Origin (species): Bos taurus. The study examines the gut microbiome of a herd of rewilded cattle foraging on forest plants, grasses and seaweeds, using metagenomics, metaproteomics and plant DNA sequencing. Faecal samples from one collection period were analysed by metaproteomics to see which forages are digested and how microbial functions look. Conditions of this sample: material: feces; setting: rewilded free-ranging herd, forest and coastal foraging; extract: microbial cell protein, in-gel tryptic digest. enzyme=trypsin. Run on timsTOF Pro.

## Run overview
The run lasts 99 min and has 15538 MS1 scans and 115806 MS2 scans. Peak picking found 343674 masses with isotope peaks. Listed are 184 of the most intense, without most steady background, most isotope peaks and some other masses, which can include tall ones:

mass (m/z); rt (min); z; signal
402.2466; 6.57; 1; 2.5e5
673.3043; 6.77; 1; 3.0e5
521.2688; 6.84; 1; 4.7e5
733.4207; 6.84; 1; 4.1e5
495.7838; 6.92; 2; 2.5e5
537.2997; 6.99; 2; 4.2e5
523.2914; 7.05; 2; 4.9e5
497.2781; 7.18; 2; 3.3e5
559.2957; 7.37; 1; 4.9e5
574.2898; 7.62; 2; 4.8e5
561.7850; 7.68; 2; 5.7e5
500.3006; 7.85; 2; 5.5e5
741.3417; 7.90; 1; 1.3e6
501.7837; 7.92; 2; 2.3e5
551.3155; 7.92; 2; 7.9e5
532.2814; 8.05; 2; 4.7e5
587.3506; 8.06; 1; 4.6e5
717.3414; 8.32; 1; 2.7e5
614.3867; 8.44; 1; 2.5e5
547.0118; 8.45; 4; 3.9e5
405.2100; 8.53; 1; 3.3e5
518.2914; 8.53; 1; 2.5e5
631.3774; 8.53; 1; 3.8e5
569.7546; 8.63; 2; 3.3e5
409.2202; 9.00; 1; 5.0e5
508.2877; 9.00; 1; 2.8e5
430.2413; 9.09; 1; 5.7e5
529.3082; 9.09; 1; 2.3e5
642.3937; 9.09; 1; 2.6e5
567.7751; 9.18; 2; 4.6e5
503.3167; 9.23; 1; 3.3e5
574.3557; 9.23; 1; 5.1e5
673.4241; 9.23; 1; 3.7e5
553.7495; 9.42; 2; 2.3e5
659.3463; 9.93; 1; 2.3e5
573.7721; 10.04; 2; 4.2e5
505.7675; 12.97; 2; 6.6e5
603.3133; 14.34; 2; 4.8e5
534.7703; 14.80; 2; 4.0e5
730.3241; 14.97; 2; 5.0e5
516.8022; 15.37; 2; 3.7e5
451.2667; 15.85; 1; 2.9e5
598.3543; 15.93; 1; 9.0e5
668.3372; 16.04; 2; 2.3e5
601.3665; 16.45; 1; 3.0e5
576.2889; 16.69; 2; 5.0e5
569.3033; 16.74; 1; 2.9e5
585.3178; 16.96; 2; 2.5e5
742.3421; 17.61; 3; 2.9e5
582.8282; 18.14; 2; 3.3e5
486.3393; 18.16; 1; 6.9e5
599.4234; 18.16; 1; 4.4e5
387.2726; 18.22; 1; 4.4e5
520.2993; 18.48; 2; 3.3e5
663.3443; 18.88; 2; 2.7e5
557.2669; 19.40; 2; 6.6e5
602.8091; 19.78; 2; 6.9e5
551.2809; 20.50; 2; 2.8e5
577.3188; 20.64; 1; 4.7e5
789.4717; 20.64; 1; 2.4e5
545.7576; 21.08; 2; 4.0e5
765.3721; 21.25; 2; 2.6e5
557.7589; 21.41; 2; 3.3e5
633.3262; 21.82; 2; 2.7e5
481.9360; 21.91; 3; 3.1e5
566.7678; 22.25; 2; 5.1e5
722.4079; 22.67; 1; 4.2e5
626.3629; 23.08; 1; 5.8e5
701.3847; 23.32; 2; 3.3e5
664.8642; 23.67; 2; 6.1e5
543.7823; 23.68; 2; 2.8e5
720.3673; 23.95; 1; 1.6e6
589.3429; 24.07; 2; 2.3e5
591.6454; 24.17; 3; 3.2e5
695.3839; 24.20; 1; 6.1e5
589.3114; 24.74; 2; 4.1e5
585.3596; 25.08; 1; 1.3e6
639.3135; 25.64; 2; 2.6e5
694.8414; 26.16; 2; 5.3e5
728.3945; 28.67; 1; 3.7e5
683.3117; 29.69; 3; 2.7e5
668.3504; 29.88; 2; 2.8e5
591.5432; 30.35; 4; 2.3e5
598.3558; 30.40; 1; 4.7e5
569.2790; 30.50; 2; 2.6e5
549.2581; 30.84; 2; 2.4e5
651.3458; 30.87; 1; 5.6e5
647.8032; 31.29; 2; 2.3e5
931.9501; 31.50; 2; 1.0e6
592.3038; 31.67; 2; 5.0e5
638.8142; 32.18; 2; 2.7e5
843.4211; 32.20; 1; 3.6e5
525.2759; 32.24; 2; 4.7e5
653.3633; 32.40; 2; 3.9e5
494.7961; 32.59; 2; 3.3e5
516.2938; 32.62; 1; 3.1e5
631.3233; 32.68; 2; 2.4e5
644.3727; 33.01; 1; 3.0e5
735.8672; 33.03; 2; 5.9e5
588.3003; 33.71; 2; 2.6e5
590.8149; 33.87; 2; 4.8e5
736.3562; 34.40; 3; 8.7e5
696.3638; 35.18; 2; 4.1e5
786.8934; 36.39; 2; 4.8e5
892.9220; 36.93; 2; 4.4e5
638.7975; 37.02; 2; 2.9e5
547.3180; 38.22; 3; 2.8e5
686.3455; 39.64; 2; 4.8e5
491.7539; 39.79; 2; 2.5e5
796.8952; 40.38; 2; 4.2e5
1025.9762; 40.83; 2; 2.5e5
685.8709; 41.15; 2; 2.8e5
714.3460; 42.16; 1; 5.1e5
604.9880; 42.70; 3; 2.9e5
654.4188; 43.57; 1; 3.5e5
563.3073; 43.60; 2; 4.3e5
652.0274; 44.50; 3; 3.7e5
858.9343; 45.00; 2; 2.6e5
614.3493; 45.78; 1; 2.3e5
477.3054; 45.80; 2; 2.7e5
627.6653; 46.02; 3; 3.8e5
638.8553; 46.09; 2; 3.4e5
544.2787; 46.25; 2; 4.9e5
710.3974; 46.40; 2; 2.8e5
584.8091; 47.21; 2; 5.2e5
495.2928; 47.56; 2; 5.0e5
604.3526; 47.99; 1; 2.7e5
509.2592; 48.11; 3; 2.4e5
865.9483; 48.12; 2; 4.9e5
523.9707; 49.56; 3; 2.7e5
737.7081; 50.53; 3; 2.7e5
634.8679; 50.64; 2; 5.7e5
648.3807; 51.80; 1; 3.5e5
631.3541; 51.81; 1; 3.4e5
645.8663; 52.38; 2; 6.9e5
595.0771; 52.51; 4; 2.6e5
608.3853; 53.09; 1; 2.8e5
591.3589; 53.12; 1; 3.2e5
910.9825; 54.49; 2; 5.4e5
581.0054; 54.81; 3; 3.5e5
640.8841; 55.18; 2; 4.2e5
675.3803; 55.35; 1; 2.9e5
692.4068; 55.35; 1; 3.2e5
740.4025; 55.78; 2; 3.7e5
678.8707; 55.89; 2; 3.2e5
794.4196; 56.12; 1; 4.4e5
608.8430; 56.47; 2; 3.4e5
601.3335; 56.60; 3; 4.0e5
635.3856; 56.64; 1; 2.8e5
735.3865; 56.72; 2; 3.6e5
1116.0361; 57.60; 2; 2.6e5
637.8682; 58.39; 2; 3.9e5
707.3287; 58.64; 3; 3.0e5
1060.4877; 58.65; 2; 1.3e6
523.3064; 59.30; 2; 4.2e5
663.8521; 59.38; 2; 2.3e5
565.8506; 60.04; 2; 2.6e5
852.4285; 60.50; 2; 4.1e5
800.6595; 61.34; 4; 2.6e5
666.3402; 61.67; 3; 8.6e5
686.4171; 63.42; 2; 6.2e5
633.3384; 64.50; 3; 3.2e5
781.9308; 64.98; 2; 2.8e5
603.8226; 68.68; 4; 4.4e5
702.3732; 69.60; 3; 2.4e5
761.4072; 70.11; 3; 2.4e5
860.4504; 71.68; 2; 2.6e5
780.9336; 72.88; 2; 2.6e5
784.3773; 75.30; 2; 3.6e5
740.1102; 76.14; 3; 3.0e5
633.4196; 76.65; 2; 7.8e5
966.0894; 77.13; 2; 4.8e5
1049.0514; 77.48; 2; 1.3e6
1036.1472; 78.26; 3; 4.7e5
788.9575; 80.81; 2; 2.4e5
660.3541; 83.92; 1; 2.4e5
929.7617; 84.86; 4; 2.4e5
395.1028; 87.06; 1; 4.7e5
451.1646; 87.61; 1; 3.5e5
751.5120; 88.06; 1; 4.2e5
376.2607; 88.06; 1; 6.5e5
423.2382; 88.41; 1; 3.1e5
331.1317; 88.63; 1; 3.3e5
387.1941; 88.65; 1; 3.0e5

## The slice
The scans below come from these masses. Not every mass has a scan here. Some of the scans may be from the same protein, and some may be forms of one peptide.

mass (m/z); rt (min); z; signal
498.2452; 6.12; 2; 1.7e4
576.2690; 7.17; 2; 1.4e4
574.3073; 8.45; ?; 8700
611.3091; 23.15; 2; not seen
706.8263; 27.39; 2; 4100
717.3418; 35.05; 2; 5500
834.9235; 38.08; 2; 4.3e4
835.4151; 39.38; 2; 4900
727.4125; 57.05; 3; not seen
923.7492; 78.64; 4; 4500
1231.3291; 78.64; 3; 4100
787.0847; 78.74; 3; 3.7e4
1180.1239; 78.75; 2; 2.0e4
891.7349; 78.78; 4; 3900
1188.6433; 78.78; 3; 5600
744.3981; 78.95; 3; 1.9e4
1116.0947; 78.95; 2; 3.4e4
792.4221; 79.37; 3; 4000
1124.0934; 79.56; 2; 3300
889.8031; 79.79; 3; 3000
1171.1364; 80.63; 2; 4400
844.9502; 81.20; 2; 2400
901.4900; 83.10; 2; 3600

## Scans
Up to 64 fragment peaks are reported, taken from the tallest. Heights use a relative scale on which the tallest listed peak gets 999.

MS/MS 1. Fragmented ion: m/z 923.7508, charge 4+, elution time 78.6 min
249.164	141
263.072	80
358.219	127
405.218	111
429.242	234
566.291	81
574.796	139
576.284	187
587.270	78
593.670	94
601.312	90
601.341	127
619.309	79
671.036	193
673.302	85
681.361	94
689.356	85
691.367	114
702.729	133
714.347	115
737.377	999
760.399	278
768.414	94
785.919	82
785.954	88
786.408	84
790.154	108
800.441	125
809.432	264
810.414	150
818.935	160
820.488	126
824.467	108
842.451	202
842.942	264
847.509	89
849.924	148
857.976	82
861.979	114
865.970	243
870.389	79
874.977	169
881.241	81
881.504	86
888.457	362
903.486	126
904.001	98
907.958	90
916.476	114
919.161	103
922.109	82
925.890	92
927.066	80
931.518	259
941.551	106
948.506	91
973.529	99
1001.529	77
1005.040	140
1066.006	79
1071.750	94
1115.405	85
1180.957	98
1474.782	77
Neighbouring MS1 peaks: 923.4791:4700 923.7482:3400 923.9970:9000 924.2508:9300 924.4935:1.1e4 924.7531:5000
Proposed peptide: YLQTLTTIAAEKNSTIIFPLPIDM[+15.9949]LQAIM[+15.9949]GPKQ
Posterior probability: 90%
Fragment matches: 249.164 -> a2 | 263.072 -> internal-DM[+15.9949] | 405.218 -> b3 | 429.242 -> y4 | 566.291 -> y10-NH3^2+ | 574.796 -> y10^2+ | 576.284 -> y5 | 601.341 -> b5-H2O | 689.356 -> y6 | 714.347 -> internal-PIDM[+15.9949]LQ | 737.377 -> y13^2+ | 760.399 -> y7 | 809.432 -> b15-H2O^2+ | 824.467 -> y8-CH4SO | 842.451 -> y15^2+ | 865.970 -> b16-H2O^2+ | 874.977 -> b16^2+ | 888.457 -> y8 | 931.518 -> b17^2+ | 1001.529 -> y9 | 1005.040 -> b18^2+

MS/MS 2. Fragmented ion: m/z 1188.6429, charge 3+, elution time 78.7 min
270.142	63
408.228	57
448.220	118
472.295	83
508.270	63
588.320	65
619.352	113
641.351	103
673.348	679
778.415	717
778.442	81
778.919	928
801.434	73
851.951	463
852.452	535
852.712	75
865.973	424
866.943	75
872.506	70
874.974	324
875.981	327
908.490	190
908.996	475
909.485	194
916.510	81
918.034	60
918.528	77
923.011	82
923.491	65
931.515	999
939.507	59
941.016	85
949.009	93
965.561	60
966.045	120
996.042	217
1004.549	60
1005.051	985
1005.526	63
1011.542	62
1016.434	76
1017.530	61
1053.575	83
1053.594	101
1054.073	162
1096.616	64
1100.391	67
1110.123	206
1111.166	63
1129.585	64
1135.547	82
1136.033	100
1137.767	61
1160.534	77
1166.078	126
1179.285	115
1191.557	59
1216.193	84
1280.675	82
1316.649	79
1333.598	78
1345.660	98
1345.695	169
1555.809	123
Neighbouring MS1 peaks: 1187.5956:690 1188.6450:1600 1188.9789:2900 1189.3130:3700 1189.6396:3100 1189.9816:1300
Against scan 1, this peptide measures about 128.07 Da lighter. Recurring here: that scan's b16^2+, b17^2+ and b18^2+. Shifted by that mass, divided by the ion's charge: that scan's y5 to 448.220 (y4 here), y13^2+ to 673.348 (y12^2+ here), y15^2+ to 778.415 (y14^2+ here).
Proposed peptide: YLQTLTTIAAEKNSTIIFPLPIDM[+15.9949]LQAIM[+15.9949]GPK
Posterior probability: 90%
Fragment matches: 448.220 -> y4 | 619.352 -> b5 | 641.351 -> y12-CH4SO^2+ | 673.348 -> y12^2+ | 778.415 -> y14^2+ | 778.919 -> y14^2+ isotope | 851.951 -> y15^2+ | 852.452 -> y15^2+ isotope | 865.973 -> b16-H2O^2+ | 874.974 -> b16^2+ | 908.490 -> y16^2+ | 916.510 -> b8-H2O | 923.011 -> b17-NH3^2+ | 931.515 -> b17^2+ | 996.042 -> b18-H2O^2+ | 1005.051 -> b18^2+ | 1053.575 -> b19^2+ | 1054.073 -> b19^2+ isotope | 1110.123 -> b20^2+ | 1135.547 -> y10 | 1345.695 -> y12 | 1555.809 -> y14

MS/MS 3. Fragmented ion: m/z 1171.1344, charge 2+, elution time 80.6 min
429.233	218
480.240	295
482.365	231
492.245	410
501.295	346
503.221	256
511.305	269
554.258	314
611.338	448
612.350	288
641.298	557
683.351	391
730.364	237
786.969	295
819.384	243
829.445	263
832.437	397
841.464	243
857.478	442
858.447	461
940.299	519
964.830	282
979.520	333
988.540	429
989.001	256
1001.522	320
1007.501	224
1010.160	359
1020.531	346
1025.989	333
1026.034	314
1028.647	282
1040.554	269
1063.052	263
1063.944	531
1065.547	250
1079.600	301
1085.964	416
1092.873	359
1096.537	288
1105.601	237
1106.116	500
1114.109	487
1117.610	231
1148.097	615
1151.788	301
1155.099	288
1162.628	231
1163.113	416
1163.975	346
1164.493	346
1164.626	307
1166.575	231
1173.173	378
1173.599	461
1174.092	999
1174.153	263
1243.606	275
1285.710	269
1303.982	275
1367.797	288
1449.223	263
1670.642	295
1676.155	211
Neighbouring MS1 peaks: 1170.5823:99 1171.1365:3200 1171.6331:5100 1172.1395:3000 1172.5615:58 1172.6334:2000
Proposed peptide: [-17.0265]-QATTIIADNIIFLSDQIKEKP
Posterior probability: 60%
Next best: ARGSASAPRPPGSRPPSAAARAPR (15%)
Fragment matches under the best match: 480.240 -> b5-H2O | 501.295 -> y4 | 611.338 -> b6 | 857.478 -> y7 | 1007.501 -> b10-NH3 | 1040.554 -> y9-NH3 | 1162.628 -> prec-NH3^2+

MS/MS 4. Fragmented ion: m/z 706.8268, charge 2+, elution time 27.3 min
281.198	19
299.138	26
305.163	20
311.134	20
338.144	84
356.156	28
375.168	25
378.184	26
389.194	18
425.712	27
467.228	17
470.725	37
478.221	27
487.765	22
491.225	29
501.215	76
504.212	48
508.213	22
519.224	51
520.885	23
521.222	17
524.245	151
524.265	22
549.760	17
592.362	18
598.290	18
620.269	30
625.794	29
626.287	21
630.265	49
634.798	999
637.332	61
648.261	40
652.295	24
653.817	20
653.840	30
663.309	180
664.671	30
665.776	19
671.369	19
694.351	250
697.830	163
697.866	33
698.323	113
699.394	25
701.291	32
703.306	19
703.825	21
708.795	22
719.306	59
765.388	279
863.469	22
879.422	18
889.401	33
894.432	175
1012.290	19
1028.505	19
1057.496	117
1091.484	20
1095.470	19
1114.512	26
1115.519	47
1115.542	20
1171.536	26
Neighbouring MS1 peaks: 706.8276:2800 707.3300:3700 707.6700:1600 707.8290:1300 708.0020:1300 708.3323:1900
Proposed peptide: GSPGGYSHDSRHR
Posterior probability: 90%
Fragment matches: 299.138 -> b4 | 338.144 -> b5-H2O | 356.156 -> b5 | 375.168 -> internal-PGGY | 491.225 -> a6 | 501.215 -> b6-H2O | 519.224 -> b6 | 625.794 -> y11-H2O^2+ | 626.287 -> y11-NH3^2+ | 634.798 -> y11^2+ | 697.830 -> prec-H2O^2+ | 894.432 -> y7 | 1057.496 -> y8 | 1114.512 -> y9 | 1171.536 -> y10

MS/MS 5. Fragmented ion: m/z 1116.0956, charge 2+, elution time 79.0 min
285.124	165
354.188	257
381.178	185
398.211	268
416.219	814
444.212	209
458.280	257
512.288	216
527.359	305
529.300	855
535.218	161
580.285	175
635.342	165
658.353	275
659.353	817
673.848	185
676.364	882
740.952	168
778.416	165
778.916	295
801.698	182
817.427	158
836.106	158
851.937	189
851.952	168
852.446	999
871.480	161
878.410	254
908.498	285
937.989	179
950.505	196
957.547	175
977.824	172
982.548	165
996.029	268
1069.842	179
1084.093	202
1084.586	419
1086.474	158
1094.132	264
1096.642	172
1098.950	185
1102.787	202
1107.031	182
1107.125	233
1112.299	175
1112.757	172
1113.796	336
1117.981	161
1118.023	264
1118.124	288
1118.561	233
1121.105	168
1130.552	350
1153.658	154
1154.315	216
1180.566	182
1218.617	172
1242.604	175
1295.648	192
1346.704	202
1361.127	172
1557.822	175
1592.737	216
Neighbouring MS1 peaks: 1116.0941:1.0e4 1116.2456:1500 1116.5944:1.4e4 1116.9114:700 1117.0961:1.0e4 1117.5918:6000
Proposed peptide: no peptide assigned

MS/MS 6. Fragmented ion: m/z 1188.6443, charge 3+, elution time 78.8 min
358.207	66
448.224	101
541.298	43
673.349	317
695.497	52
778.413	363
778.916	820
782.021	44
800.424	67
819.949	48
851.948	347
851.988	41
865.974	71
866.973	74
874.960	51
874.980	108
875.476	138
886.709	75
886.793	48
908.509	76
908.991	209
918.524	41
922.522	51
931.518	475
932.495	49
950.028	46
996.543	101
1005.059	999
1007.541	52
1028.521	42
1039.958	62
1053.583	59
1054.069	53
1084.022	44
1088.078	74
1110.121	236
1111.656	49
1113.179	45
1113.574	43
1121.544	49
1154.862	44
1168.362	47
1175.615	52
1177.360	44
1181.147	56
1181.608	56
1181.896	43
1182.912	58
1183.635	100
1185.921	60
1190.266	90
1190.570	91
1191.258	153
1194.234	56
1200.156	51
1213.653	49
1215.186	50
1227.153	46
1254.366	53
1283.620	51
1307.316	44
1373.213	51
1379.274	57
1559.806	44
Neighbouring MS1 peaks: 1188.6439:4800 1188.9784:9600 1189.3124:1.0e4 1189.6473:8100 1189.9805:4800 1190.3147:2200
Same precursor as scan 2 and at about the same time. Recurring here: that scan's b18^2+, b19^2+, b20^2+, y4, y12^2+, y14^2+, y15^2+ and y16^2+.
Proposed peptide: YLQTLTTIAAEKNSTIIFPLPIDM[+15.9949]LQAIM[+15.9949]GPK
Posterior probability: 60%
Fragment matches: 448.224 -> y4 | 673.349 -> y12^2+ | 778.413 -> y14^2+ | 819.949 -> y15-CH4SO^2+ | 851.948 -> y15^2+ | 865.974 -> b16-H2O^2+ | 874.980 -> b16^2+ | 875.476 -> b16^2+ isotope | 908.509 -> y16^2+ | 922.522 -> b17-H2O^2+ | 931.518 -> b17^2+ | 996.543 -> b18-NH3^2+ | 1005.059 -> b18^2+ | 1053.583 -> b19^2+ | 1110.121 -> b20^2+ | 1215.186 -> b22^2+

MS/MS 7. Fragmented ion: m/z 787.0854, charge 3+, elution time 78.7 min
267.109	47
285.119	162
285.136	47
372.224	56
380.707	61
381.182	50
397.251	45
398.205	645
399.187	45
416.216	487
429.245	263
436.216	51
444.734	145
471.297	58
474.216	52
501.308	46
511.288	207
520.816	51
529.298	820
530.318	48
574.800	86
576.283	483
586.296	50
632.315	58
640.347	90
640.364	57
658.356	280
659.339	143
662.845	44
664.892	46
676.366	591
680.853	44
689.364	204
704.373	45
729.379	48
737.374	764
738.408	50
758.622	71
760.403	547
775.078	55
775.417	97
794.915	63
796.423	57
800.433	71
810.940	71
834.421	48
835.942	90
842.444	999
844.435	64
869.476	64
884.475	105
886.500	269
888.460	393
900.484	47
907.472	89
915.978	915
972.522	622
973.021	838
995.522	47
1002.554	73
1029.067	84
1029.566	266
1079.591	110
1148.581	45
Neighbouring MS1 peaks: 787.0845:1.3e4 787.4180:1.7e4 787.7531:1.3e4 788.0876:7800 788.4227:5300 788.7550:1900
Relative to scan 1, the neutral mass is about 1332.74 Da lighter. The peaks in common include that scan's y4, y5, y6, y7, y8, y10^2+, y13^2+ and y15^2+.
Proposed peptide: NSTIIFPLPIDM[+15.9949]LQAIM[+15.9949]GPKQ
Posterior probability: 99%
Fragment matches: 285.119 -> b3-H2O | 372.224 -> y3 | 380.707 -> y7^2+ | 398.205 -> b4-H2O | 399.187 -> b4-NH3 | 416.216 -> b4 | 429.245 -> y4 | 436.216 -> y8-NH3^2+ | 444.734 -> y8^2+ | 471.297 -> internal-IIFP | 511.288 -> b5-H2O | 529.298 -> b5 | 574.800 -> y10^2+ | 576.283 -> y5 | 632.315 -> y11^2+ | 658.356 -> b6-H2O | 659.339 -> b6-NH3 | 676.366 -> b6 | 689.364 -> y6 | 737.374 -> y13^2+ | 760.403 -> y7 | 842.444 -> y15^2+ | 869.476 -> b8-NH3 | 886.500 -> b8 | 888.460 -> y8 | 907.472 -> y16-NH3^2+ | 915.978 -> y16^2+ | 972.522 -> y17^2+ | 973.021 -> y17^2+ isotope | 1029.067 -> y18^2+ | 1079.591 -> y19^2+ | 1148.581 -> y10

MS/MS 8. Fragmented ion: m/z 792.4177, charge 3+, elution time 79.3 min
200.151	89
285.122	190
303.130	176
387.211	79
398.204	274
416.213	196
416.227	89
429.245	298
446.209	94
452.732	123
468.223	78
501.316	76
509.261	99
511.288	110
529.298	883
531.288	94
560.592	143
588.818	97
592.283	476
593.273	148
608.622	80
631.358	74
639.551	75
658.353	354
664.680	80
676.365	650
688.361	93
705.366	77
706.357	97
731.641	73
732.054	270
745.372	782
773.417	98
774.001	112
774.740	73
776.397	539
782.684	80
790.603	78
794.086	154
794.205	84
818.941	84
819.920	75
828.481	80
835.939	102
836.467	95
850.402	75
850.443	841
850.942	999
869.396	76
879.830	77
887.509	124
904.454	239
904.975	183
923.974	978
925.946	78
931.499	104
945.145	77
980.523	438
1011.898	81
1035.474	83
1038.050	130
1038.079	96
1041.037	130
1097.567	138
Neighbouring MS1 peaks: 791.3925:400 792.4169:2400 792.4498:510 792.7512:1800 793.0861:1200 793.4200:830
Against scan 7, the neutral mass is about 16.00 Da heavier. The peaks in common include that scan's b4, b5, b6 and y4. Moved by the same mass, divided by the ion's charge: that scan's y5 to 592.283, y6 to 705.366, y7 to 776.397, y8 to 904.454, y8^2+ to 452.732.
Proposed peptide: NSTIIFPLPIDM[+15.9949]LQAIM[+31.9898]GPKQ
Posterior probability: 85%
Fragment matches: 285.122 -> b3-H2O | 303.130 -> b3 | 398.204 -> b4-H2O | 416.213 -> b4 | 429.245 -> y4 | 446.209 -> internal-M[+31.9898]GPK | 452.732 -> y8^2+ | 511.288 -> b5-H2O | 529.298 -> b5 | 592.283 -> y5 | 658.353 -> b6-H2O | 676.365 -> b6 | 705.366 -> y6 | 745.372 -> y13^2+ | 773.417 -> b7 | 776.397 -> y7 | 850.443 -> y15^2+ | 850.942 -> y15^2+ isotope | 904.454 -> y8 | 923.974 -> y16^2+ | 980.523 -> y17^2+

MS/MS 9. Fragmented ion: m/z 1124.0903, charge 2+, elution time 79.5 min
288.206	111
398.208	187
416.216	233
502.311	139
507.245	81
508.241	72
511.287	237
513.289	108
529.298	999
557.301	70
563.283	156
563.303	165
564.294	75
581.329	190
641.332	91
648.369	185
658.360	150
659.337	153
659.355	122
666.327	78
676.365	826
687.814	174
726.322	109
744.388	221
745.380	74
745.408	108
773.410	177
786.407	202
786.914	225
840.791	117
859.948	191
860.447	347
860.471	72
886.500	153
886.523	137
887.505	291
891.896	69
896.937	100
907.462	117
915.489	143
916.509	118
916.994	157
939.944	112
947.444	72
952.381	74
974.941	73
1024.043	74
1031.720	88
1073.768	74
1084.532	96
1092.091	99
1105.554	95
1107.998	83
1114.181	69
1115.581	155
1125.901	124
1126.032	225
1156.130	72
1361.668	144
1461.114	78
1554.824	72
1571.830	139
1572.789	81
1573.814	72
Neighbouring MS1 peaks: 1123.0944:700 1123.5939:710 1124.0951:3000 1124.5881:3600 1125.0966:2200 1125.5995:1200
Proposed peptide: unidentified

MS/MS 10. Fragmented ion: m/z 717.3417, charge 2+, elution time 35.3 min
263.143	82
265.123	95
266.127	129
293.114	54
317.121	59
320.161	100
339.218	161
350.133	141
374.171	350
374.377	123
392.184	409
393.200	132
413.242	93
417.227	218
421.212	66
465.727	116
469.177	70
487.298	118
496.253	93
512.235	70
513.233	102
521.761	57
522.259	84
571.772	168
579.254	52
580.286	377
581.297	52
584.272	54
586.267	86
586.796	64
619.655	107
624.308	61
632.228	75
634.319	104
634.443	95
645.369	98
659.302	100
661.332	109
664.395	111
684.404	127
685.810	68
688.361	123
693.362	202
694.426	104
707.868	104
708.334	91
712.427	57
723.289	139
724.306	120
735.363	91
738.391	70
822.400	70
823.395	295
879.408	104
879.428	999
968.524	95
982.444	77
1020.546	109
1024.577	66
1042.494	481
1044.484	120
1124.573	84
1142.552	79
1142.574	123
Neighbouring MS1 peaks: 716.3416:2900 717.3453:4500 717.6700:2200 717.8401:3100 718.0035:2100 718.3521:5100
Proposed peptide: EYVYGELYQNR
Posterior probability: 99%
Fragment matches: 265.123 -> a2 | 293.114 -> b2 | 320.161 -> internal-VYG | 350.133 -> internal-YGE | 374.171 -> b3-H2O | 392.184 -> b3 | 417.227 -> y3 | 513.233 -> y8-NH3^2+ | 521.761 -> y8^2+ | 580.286 -> y4 | 693.362 -> y5 | 708.334 -> prec-H2O^2+ | 723.289 -> b6-H2O | 822.400 -> y6 | 879.428 -> y7 | 1042.494 -> y8

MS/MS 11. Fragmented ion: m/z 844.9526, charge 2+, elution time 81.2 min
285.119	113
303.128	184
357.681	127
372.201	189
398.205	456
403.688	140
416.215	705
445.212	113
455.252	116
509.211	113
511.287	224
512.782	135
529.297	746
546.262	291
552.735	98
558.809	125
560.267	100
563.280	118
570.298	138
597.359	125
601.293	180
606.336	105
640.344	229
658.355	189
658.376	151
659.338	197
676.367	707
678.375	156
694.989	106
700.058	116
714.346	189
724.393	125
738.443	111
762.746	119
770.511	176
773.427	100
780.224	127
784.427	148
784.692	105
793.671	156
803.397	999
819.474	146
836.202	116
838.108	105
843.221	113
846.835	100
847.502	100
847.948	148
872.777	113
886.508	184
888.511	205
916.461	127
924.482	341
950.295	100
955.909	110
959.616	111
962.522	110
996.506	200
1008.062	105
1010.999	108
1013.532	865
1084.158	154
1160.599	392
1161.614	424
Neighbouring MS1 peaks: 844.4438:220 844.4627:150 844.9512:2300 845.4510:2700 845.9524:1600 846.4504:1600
Compared with scan 7, the neutral mass is about 670.34 Da lighter. Recurring here: that scan's b4, b5, b6 and b8.
Proposed peptide: NSTIIFPLPIDM[+15.9949]LQA
Posterior probability: 85%
Fragment matches: 285.119 -> b3-H2O | 303.128 -> b3 | 398.205 -> b4-H2O | 416.215 -> b4 | 511.287 -> b5-H2O | 529.297 -> b5 | 658.355 -> b6-H2O | 659.338 -> b6-NH3 | 676.367 -> b6 | 714.346 -> internal-PIDM[+15.9949]LQ | 773.427 -> b7 | 803.397 -> y7 | 886.508 -> b8 | 996.506 -> y9-NH3 | 1013.532 -> y9 | 1160.599 -> y10

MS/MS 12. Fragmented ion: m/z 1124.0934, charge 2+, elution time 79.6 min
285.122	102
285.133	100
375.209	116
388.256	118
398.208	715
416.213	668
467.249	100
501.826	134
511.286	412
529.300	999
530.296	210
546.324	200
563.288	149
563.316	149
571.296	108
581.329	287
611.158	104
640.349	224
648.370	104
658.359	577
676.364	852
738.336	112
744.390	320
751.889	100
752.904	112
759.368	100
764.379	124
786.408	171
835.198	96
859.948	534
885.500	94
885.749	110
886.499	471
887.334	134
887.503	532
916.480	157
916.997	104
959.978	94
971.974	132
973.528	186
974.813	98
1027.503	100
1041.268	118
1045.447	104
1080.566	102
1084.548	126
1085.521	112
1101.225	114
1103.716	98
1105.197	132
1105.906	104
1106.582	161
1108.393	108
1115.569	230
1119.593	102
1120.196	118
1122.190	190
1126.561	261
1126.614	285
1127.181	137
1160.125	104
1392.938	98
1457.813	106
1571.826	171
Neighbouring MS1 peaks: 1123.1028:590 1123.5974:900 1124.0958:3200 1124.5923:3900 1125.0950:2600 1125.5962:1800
Proposed peptide: none found

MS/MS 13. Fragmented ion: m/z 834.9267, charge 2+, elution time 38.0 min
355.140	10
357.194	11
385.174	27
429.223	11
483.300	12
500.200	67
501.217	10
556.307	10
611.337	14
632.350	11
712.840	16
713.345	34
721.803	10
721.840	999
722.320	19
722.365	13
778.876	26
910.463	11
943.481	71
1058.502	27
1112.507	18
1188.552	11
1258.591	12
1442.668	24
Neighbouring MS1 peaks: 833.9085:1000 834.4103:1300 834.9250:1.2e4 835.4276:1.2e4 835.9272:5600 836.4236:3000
Proposed peptide: IIPSAEDPSQDIVER
Posterior probability: 90%
Fragment matches: 385.174 -> internal-PSAE | 500.200 -> internal-PSAED | 611.337 -> b6 | 712.840 -> y13-H2O^2+ | 721.840 -> y13^2+ | 943.481 -> y8 | 1058.502 -> y9 | 1258.591 -> y11 | 1442.668 -> y13

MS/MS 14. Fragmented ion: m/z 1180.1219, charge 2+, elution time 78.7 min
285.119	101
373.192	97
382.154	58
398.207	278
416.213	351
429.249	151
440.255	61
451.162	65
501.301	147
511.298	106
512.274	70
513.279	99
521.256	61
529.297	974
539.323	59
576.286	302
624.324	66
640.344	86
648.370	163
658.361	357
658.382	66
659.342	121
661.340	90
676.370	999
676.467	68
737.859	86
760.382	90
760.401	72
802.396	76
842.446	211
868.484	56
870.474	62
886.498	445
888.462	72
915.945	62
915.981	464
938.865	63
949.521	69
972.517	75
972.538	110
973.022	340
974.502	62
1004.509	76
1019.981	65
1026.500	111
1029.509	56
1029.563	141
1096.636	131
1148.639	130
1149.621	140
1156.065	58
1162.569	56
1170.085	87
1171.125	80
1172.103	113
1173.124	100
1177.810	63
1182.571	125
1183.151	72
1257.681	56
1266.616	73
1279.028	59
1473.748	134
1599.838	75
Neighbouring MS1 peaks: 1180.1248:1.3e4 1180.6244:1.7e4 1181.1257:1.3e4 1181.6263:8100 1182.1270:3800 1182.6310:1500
The same neutral mass as scan 7, in a different charge state and at about the same time. The peaks in common include scan 7's b8, y4, y5, y7, y8, y15^2+, y16^2+ and y17^2+.
Proposed peptide: NSTIIFPLPIDM[+15.9949]LQAIM[+15.9949]GPKQ
Posterior probability: 90%
Fragment matches: 285.119 -> b3-H2O | 398.207 -> b4-H2O | 416.213 -> b4 | 429.249 -> y4 | 501.301 -> a5 | 512.274 -> b5-NH3 | 529.297 -> b5 | 576.286 -> y5 | 648.370 -> a6 | 658.361 -> b6-H2O | 659.342 -> b6-NH3 | 676.370 -> b6 | 760.401 -> y7 | 842.446 -> y15^2+ | 868.484 -> b8-H2O | 886.498 -> b8 | 888.462 -> y8 | 915.981 -> y16^2+ | 972.517 -> y17^2+ | 1096.636 -> b10 | 1171.125 -> prec-H2O^2+ | 1473.748 -> y13 | 1599.838 -> b14

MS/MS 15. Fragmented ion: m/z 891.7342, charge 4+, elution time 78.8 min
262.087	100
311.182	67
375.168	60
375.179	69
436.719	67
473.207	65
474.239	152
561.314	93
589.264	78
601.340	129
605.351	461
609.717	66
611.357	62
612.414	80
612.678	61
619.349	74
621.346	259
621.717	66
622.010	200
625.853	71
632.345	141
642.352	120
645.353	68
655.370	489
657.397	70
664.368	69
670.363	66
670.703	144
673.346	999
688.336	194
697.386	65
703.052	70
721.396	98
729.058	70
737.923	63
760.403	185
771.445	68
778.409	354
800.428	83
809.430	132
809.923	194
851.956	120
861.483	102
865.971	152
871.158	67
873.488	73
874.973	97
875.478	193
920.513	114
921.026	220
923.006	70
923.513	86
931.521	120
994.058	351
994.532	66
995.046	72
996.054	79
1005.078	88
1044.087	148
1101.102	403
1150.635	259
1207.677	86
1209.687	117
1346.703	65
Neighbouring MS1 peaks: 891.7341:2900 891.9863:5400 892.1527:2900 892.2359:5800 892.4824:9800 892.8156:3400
The same neutral mass as scan 2, at another charge and at about the same time. The peaks in common include that scan's b5, b16^2+, b17^2+, y12^2+, y14^2+ and y15^2+.
Proposed peptide: YLQTLTTIAAEKNSTIIFPLPIDM[+15.9949]LQAIM[+15.9949]GPK
Posterior probability: 90%
Fragment matches: 473.207 -> internal-PIDM[+15.9949] | 561.314 -> y5 | 601.340 -> b5-H2O | 619.349 -> b5 | 632.345 -> y6 | 673.346 -> y12^2+ | 760.403 -> y7 | 778.409 -> y14^2+ | 809.430 -> b15-H2O^2+ | 809.923 -> b15-NH3^2+ | 851.956 -> y15^2+ | 865.971 -> b16-H2O^2+ | 873.488 -> y8 | 874.973 -> b16^2+ | 875.478 -> b16^2+ isotope | 923.006 -> b17-NH3^2+ | 923.513 -> b17-NH3^2+ isotope | 931.521 -> b17^2+ | 996.054 -> b18-H2O^2+ | 1101.102 -> b20-H2O^2+
Probably co-isolated: GGM[+15.9949]IVDVFGIEAFLPGSQIDVKPIR, charge 3, m/z 892.15; its peaks: 262.087 -> b3 | 375.168 -> b4 | 474.239 -> b5 | 589.264 -> b6 | 688.336 -> b7

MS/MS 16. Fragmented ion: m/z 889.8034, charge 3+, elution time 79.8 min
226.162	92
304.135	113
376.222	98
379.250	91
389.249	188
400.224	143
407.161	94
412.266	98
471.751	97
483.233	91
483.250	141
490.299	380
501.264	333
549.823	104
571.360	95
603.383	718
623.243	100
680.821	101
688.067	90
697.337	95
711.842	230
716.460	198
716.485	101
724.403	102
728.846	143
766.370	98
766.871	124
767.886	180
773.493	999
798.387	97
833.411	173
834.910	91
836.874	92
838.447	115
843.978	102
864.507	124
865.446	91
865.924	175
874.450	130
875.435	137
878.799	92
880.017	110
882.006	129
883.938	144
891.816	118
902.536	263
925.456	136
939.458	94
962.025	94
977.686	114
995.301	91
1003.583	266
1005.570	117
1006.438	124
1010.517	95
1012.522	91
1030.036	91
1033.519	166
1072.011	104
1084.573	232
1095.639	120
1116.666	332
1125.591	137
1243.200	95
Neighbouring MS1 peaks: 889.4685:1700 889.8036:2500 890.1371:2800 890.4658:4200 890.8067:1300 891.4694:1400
Proposed peptide: not identified

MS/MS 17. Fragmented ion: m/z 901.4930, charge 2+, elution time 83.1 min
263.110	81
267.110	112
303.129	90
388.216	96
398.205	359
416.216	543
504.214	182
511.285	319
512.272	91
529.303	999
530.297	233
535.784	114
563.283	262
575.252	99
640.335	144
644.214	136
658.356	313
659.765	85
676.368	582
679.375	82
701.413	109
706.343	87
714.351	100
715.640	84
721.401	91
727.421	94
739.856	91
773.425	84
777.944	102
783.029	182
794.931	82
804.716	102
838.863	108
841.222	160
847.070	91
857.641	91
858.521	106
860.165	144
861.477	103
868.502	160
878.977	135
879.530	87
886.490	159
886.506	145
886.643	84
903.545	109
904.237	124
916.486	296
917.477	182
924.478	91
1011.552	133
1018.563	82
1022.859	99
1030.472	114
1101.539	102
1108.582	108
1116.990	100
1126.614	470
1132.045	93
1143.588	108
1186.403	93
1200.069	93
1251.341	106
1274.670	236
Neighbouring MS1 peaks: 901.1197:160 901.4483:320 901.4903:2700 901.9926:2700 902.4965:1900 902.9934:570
Relative to scan 11, this peptide measures about 113.08 Da heavier. Recurring here: that scan's b3, b4, b5, b6, b7 and b8. Shifted by that mass: scan 11's y7 to 916.486 (y8 here), y9 to 1126.614 (y10 here).
Proposed peptide: NSTIIFPLPIDM[+15.9949]LQAI
Posterior probability: 90%
Fragment matches: 303.129 -> b3 | 398.205 -> b4-H2O | 416.216 -> b4 | 504.214 -> internal-DM[+15.9949]LQ | 511.285 -> b5-H2O | 512.272 -> b5-NH3 | 529.303 -> b5 | 658.356 -> b6-H2O | 676.368 -> b6 | 706.343 -> y6 | 714.351 -> internal-PIDM[+15.9949]LQ | 773.425 -> b7 | 868.502 -> b8-H2O | 886.506 -> b8 | 916.486 -> y8 | 1011.552 -> y9-H2O | 1126.614 -> y10

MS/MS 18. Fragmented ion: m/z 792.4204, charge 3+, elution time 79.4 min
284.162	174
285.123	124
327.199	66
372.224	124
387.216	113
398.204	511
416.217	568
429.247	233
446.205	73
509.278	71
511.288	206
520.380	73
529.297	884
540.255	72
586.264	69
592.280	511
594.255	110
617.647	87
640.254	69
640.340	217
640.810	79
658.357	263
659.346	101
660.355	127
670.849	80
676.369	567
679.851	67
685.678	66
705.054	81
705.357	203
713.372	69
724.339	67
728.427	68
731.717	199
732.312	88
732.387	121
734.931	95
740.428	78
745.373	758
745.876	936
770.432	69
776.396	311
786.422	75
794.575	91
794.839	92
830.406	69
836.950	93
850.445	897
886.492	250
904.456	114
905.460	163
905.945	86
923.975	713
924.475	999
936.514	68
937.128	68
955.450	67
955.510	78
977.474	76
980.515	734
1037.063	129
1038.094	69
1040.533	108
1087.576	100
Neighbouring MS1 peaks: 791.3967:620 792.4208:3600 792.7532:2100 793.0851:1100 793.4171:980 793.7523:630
The same precursor as scan 8 and at about the same time. Recurring here: scan 8's y5, y6, y7, y8, y13^2+, y15^2+, y16^2+ and y17^2+.
Proposed peptide: NSTIIFPLPIDM[+15.9949]LQAIM[+31.9898]GPKQ
Posterior probability: 90%
Fragment matches: 285.123 -> b3-H2O | 372.224 -> y3 | 398.204 -> b4-H2O | 416.217 -> b4 | 429.247 -> y4 | 446.205 -> internal-M[+31.9898]GPK | 509.278 -> y9^2+ | 511.288 -> b5-H2O | 529.297 -> b5 | 592.280 -> y5 | 658.357 -> b6-H2O | 659.346 -> b6-NH3 | 676.369 -> b6 | 705.357 -> y6 | 713.372 -> y13-CH4SO^2+ | 745.373 -> y13^2+ | 745.876 -> y13^2+ isotope | 776.396 -> y7 | 786.422 -> prec-H2O^3+ | 850.445 -> y15^2+ | 886.492 -> b8 | 904.456 -> y8 | 923.975 -> y16^2+ | 924.475 -> y16^2+ isotope | 980.515 -> y17^2+ | 1037.063 -> y18^2+ | 1087.576 -> y19^2+

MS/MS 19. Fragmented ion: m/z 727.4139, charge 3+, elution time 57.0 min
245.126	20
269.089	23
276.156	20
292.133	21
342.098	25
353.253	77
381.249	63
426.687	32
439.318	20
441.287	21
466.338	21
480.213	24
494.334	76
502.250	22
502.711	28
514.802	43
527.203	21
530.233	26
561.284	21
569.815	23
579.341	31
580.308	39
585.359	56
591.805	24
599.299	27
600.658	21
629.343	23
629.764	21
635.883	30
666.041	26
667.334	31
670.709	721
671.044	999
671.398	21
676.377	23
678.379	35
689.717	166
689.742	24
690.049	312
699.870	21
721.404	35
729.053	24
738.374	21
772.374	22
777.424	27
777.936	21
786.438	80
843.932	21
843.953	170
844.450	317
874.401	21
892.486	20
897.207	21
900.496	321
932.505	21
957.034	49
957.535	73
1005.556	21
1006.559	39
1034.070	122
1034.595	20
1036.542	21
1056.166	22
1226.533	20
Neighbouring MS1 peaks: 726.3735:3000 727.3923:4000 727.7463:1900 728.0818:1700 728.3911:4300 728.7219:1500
Proposed peptide: IGPILDNSTLQSEVKPVLEK
Posterior probability: 90%
Fragment matches: 276.156 -> y2 | 353.253 -> a4 | 381.249 -> b4 | 466.338 -> a5 | 494.334 -> b5 | 514.802 -> y9^2+ | 585.359 -> y5 | 670.709 -> y18^3+ | 671.044 -> y18^3+ isotope | 689.717 -> y19^3+ | 690.049 -> y19^3+ isotope | 721.404 -> prec-H2O^3+ | 777.424 -> y14-H2O^2+ | 786.438 -> y14^2+ | 843.953 -> y15^2+ | 844.450 -> y15^2+ isotope | 900.496 -> y16^2+ | 957.034 -> y17^2+ | 957.535 -> y17^2+ isotope | 1005.556 -> y18^2+ | 1006.559 -> b10-H2O | 1034.070 -> y19^2+

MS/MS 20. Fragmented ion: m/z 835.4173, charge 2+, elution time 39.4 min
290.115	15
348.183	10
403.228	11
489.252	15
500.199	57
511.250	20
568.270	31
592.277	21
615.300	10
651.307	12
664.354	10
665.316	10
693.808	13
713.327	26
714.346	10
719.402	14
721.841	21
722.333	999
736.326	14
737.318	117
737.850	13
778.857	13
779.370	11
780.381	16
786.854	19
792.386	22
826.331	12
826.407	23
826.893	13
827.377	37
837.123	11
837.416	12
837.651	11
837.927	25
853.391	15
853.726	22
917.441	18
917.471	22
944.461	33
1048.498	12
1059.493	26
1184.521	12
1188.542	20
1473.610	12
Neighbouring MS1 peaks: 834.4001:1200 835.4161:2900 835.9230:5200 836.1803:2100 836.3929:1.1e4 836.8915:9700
Proposed peptide: IIPSAEDPSQ[+0.9840]DIVER
Posterior probability: 40%
Fragment matches: 403.228 -> y3 | 500.199 -> internal-PSAED | 713.327 -> y13-H2O^2+ | 722.333 -> y13^2+ | 826.407 -> prec-H2O^2+ | 826.893 -> prec-NH3^2+ | 944.461 -> y8 | 1059.493 -> y9 | 1188.542 -> y10

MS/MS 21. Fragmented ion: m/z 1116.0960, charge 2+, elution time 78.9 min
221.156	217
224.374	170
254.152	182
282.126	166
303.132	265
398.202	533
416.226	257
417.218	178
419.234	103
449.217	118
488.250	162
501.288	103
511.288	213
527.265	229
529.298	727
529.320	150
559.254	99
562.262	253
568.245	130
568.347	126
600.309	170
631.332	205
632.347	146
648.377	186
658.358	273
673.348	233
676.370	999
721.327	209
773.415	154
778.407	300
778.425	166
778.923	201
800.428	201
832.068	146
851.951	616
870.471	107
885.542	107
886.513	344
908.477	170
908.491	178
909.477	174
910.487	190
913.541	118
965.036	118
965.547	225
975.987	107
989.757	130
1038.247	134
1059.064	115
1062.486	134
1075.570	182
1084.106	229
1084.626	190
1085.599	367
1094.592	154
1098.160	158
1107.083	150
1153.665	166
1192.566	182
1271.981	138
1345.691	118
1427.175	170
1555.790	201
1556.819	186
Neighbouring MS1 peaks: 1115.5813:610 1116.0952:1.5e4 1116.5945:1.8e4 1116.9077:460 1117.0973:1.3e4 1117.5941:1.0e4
Relative to scan 14, the neutral mass is about 128.05 Da lighter. The peaks in common include that scan's b5, b6 and b8. Moved by the same mass, divided by the ion's charge: scan 14's y7 to 632.347 (y6 here), y13 to 1345.691 (y12 here), y15^2+ to 778.407 (y14^2+ here), y16^2+ to 851.951 (y15^2+ here), y17^2+ to 908.491 (y16^2+ here).
Proposed peptide: NSTIIFPLPIDM[+15.9949]LQAIM[+15.9949]GPK
Posterior probability: 90%
Fragment matches: 303.132 -> b3 | 398.202 -> b4-H2O | 511.288 -> b5-H2O | 529.298 -> b5 | 568.347 -> y6-CH4SO | 632.347 -> y6 | 648.377 -> a6 | 658.358 -> b6-H2O | 673.348 -> y12^2+ | 676.370 -> b6 | 773.415 -> b7 | 778.407 -> y14^2+ | 851.951 -> y15^2+ | 886.513 -> b8 | 908.491 -> y16^2+ | 965.036 -> y17^2+ | 965.547 -> b9-H2O | 1059.064 -> y19^2+ | 1107.083 -> prec-H2O^2+ | 1345.691 -> y12

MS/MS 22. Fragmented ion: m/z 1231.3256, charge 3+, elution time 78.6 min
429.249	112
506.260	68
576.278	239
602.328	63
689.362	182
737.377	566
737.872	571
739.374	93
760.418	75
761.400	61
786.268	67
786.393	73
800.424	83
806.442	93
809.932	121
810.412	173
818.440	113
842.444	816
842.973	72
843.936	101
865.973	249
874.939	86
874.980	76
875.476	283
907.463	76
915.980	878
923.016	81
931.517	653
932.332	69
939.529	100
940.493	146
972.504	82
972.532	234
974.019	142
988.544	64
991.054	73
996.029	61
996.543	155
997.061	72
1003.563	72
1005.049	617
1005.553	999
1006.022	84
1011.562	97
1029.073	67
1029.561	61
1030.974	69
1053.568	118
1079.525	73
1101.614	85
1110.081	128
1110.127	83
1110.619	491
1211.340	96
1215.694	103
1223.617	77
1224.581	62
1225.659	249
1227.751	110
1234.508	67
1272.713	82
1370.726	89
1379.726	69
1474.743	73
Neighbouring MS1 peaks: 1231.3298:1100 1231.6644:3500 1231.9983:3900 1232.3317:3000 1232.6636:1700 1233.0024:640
The same neutral mass as scan 1, in a different charge state and at about the same time. Recurring here: that scan's b16^2+, b17^2+, b18^2+, y4, y5, y6, y13^2+ and y15^2+.
Proposed peptide: YLQTLTTIAAEKNSTIIFPLPIDM[+15.9949]LQAIM[+15.9949]GPKQ
Posterior probability: 90%
Fragment matches: 429.249 -> y4 | 506.260 -> b4 | 576.278 -> y5 | 602.328 -> b5-NH3 | 689.362 -> y6 | 737.377 -> y13^2+ | 809.932 -> b15-NH3^2+ | 818.440 -> b15^2+ | 842.444 -> y15^2+ | 865.973 -> b16-H2O^2+ | 874.980 -> b16^2+ | 907.463 -> y16-NH3^2+ | 915.980 -> y16^2+ | 923.016 -> b17-NH3^2+ | 931.517 -> b17^2+ | 972.532 -> y17^2+ | 988.544 -> b9-NH3 | 996.029 -> b18-H2O^2+ | 996.543 -> b18-NH3^2+ | 997.061 -> y18-CH4SO^2+ | 1005.049 -> b18^2+ | 1005.553 -> b9 | 1029.073 -> y18^2+ | 1053.568 -> b19^2+ | 1101.614 -> b20-NH3^2+ | 1110.127 -> b20^2+ | 1225.659 -> prec-NH3^3+ | 1272.713 -> b23^2+ | 1370.726 -> y25-H2O^2+ | 1379.726 -> y25^2+

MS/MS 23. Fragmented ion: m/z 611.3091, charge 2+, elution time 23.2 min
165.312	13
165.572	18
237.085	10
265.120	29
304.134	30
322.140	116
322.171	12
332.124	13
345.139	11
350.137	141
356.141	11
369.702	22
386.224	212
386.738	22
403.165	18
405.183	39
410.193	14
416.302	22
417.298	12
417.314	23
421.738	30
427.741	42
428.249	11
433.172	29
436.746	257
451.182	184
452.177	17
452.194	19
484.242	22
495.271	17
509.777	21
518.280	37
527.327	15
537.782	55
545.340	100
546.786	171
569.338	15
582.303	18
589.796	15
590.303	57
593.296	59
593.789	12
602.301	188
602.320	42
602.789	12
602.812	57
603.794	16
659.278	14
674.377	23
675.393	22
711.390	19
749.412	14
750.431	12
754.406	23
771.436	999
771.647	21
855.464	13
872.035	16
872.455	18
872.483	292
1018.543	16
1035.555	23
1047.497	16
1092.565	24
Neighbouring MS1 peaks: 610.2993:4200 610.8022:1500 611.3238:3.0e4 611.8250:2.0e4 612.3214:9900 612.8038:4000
Proposed peptide: [+42.0106]-SGYTPEEKLR
Posterior probability: 99%
Fragment matches: 265.120 -> internal-YT | 322.140 -> a3 | 332.124 -> b3-H2O | 350.137 -> b3 | 386.224 -> y6^2+ | 416.302 -> y3 | 427.741 -> y7-H2O^2+ | 433.172 -> b4-H2O | 436.746 -> y7^2+ | 451.182 -> b4 | 484.242 -> internal-PEEK | 518.280 -> y8^2+ | 527.327 -> y4-H2O | 537.782 -> y9-H2O^2+ | 545.340 -> y4 | 546.786 -> y9^2+ | 602.301 -> prec-H2O^2+ | 602.789 -> prec-NH3^2+ | 659.278 -> b6-H2O | 674.377 -> y5 | 754.406 -> y6-NH3 | 771.436 -> y6 | 855.464 -> y7-NH3 | 872.483 -> y7 | 1035.555 -> y8 | 1047.497 -> b9 | 1092.565 -> y9

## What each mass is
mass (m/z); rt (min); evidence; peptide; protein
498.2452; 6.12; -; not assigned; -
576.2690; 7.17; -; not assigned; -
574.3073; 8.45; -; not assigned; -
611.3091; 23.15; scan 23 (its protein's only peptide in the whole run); [+42.0106]-SGYTPEEKLR; NDUFB6 (rests on one peptide)
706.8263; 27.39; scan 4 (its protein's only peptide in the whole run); GSPGGYSHDSRHR; CACNB4 (rests on one peptide)
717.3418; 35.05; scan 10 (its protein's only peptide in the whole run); EYVYGELYQNR; GPA33 (rests on one peptide)
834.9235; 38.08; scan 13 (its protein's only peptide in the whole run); IIPSAEDPSQDIVER; JCHAIN (rests on one peptide)
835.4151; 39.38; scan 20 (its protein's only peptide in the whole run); IIPSAEDPSQ[+0.9840]DIVER (only a guess); JCHAIN, if the peptide is right (rests on one peptide)
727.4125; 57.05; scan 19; IGPILDNSTLQSEVKPVLEK; PPP2R1A
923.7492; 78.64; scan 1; YLQTLTTIAAEKNSTIIFPLPIDM[+15.9949]LQAIM[+15.9949]GPKQ; STOM
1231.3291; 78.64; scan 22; YLQTLTTIAAEKNSTIIFPLPIDM[+15.9949]LQAIM[+15.9949]GPKQ; STOM
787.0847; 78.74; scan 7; NSTIIFPLPIDM[+15.9949]LQAIM[+15.9949]GPKQ; STOM
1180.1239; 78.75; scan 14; NSTIIFPLPIDM[+15.9949]LQAIM[+15.9949]GPKQ; STOM
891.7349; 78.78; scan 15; YLQTLTTIAAEKNSTIIFPLPIDM[+15.9949]LQAIM[+15.9949]GPK; STOM
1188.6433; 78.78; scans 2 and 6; YLQTLTTIAAEKNSTIIFPLPIDM[+15.9949]LQAIM[+15.9949]GPK; STOM
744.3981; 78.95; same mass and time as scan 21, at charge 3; NSTIIFPLPIDM[+15.9949]LQAIM[+15.9949]GPK; STOM
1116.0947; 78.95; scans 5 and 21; NSTIIFPLPIDM[+15.9949]LQAIM[+15.9949]GPK; STOM
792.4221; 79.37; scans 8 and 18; NSTIIFPLPIDM[+15.9949]LQAIM[+31.9898]GPKQ; STOM
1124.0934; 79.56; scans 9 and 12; not assigned; -
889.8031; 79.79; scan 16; not assigned; -
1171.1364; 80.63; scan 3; [-17.0265]-QATTIIADNIIFLSDQIKEKP (uncertain); SSBP1, if the peptide is right
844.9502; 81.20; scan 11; NSTIIFPLPIDM[+15.9949]LQA; STOM
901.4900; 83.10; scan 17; NSTIIFPLPIDM[+15.9949]LQAI; STOM

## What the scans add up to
- Scans 1, 2, 7, 8, 11, 14, 15, 17, 18, 21 and 22: 6 peptides of STOM protein (STOM, A8E4P3). These scans cover residues 252-284 of its 284 residues. Scan 6 may belong here too.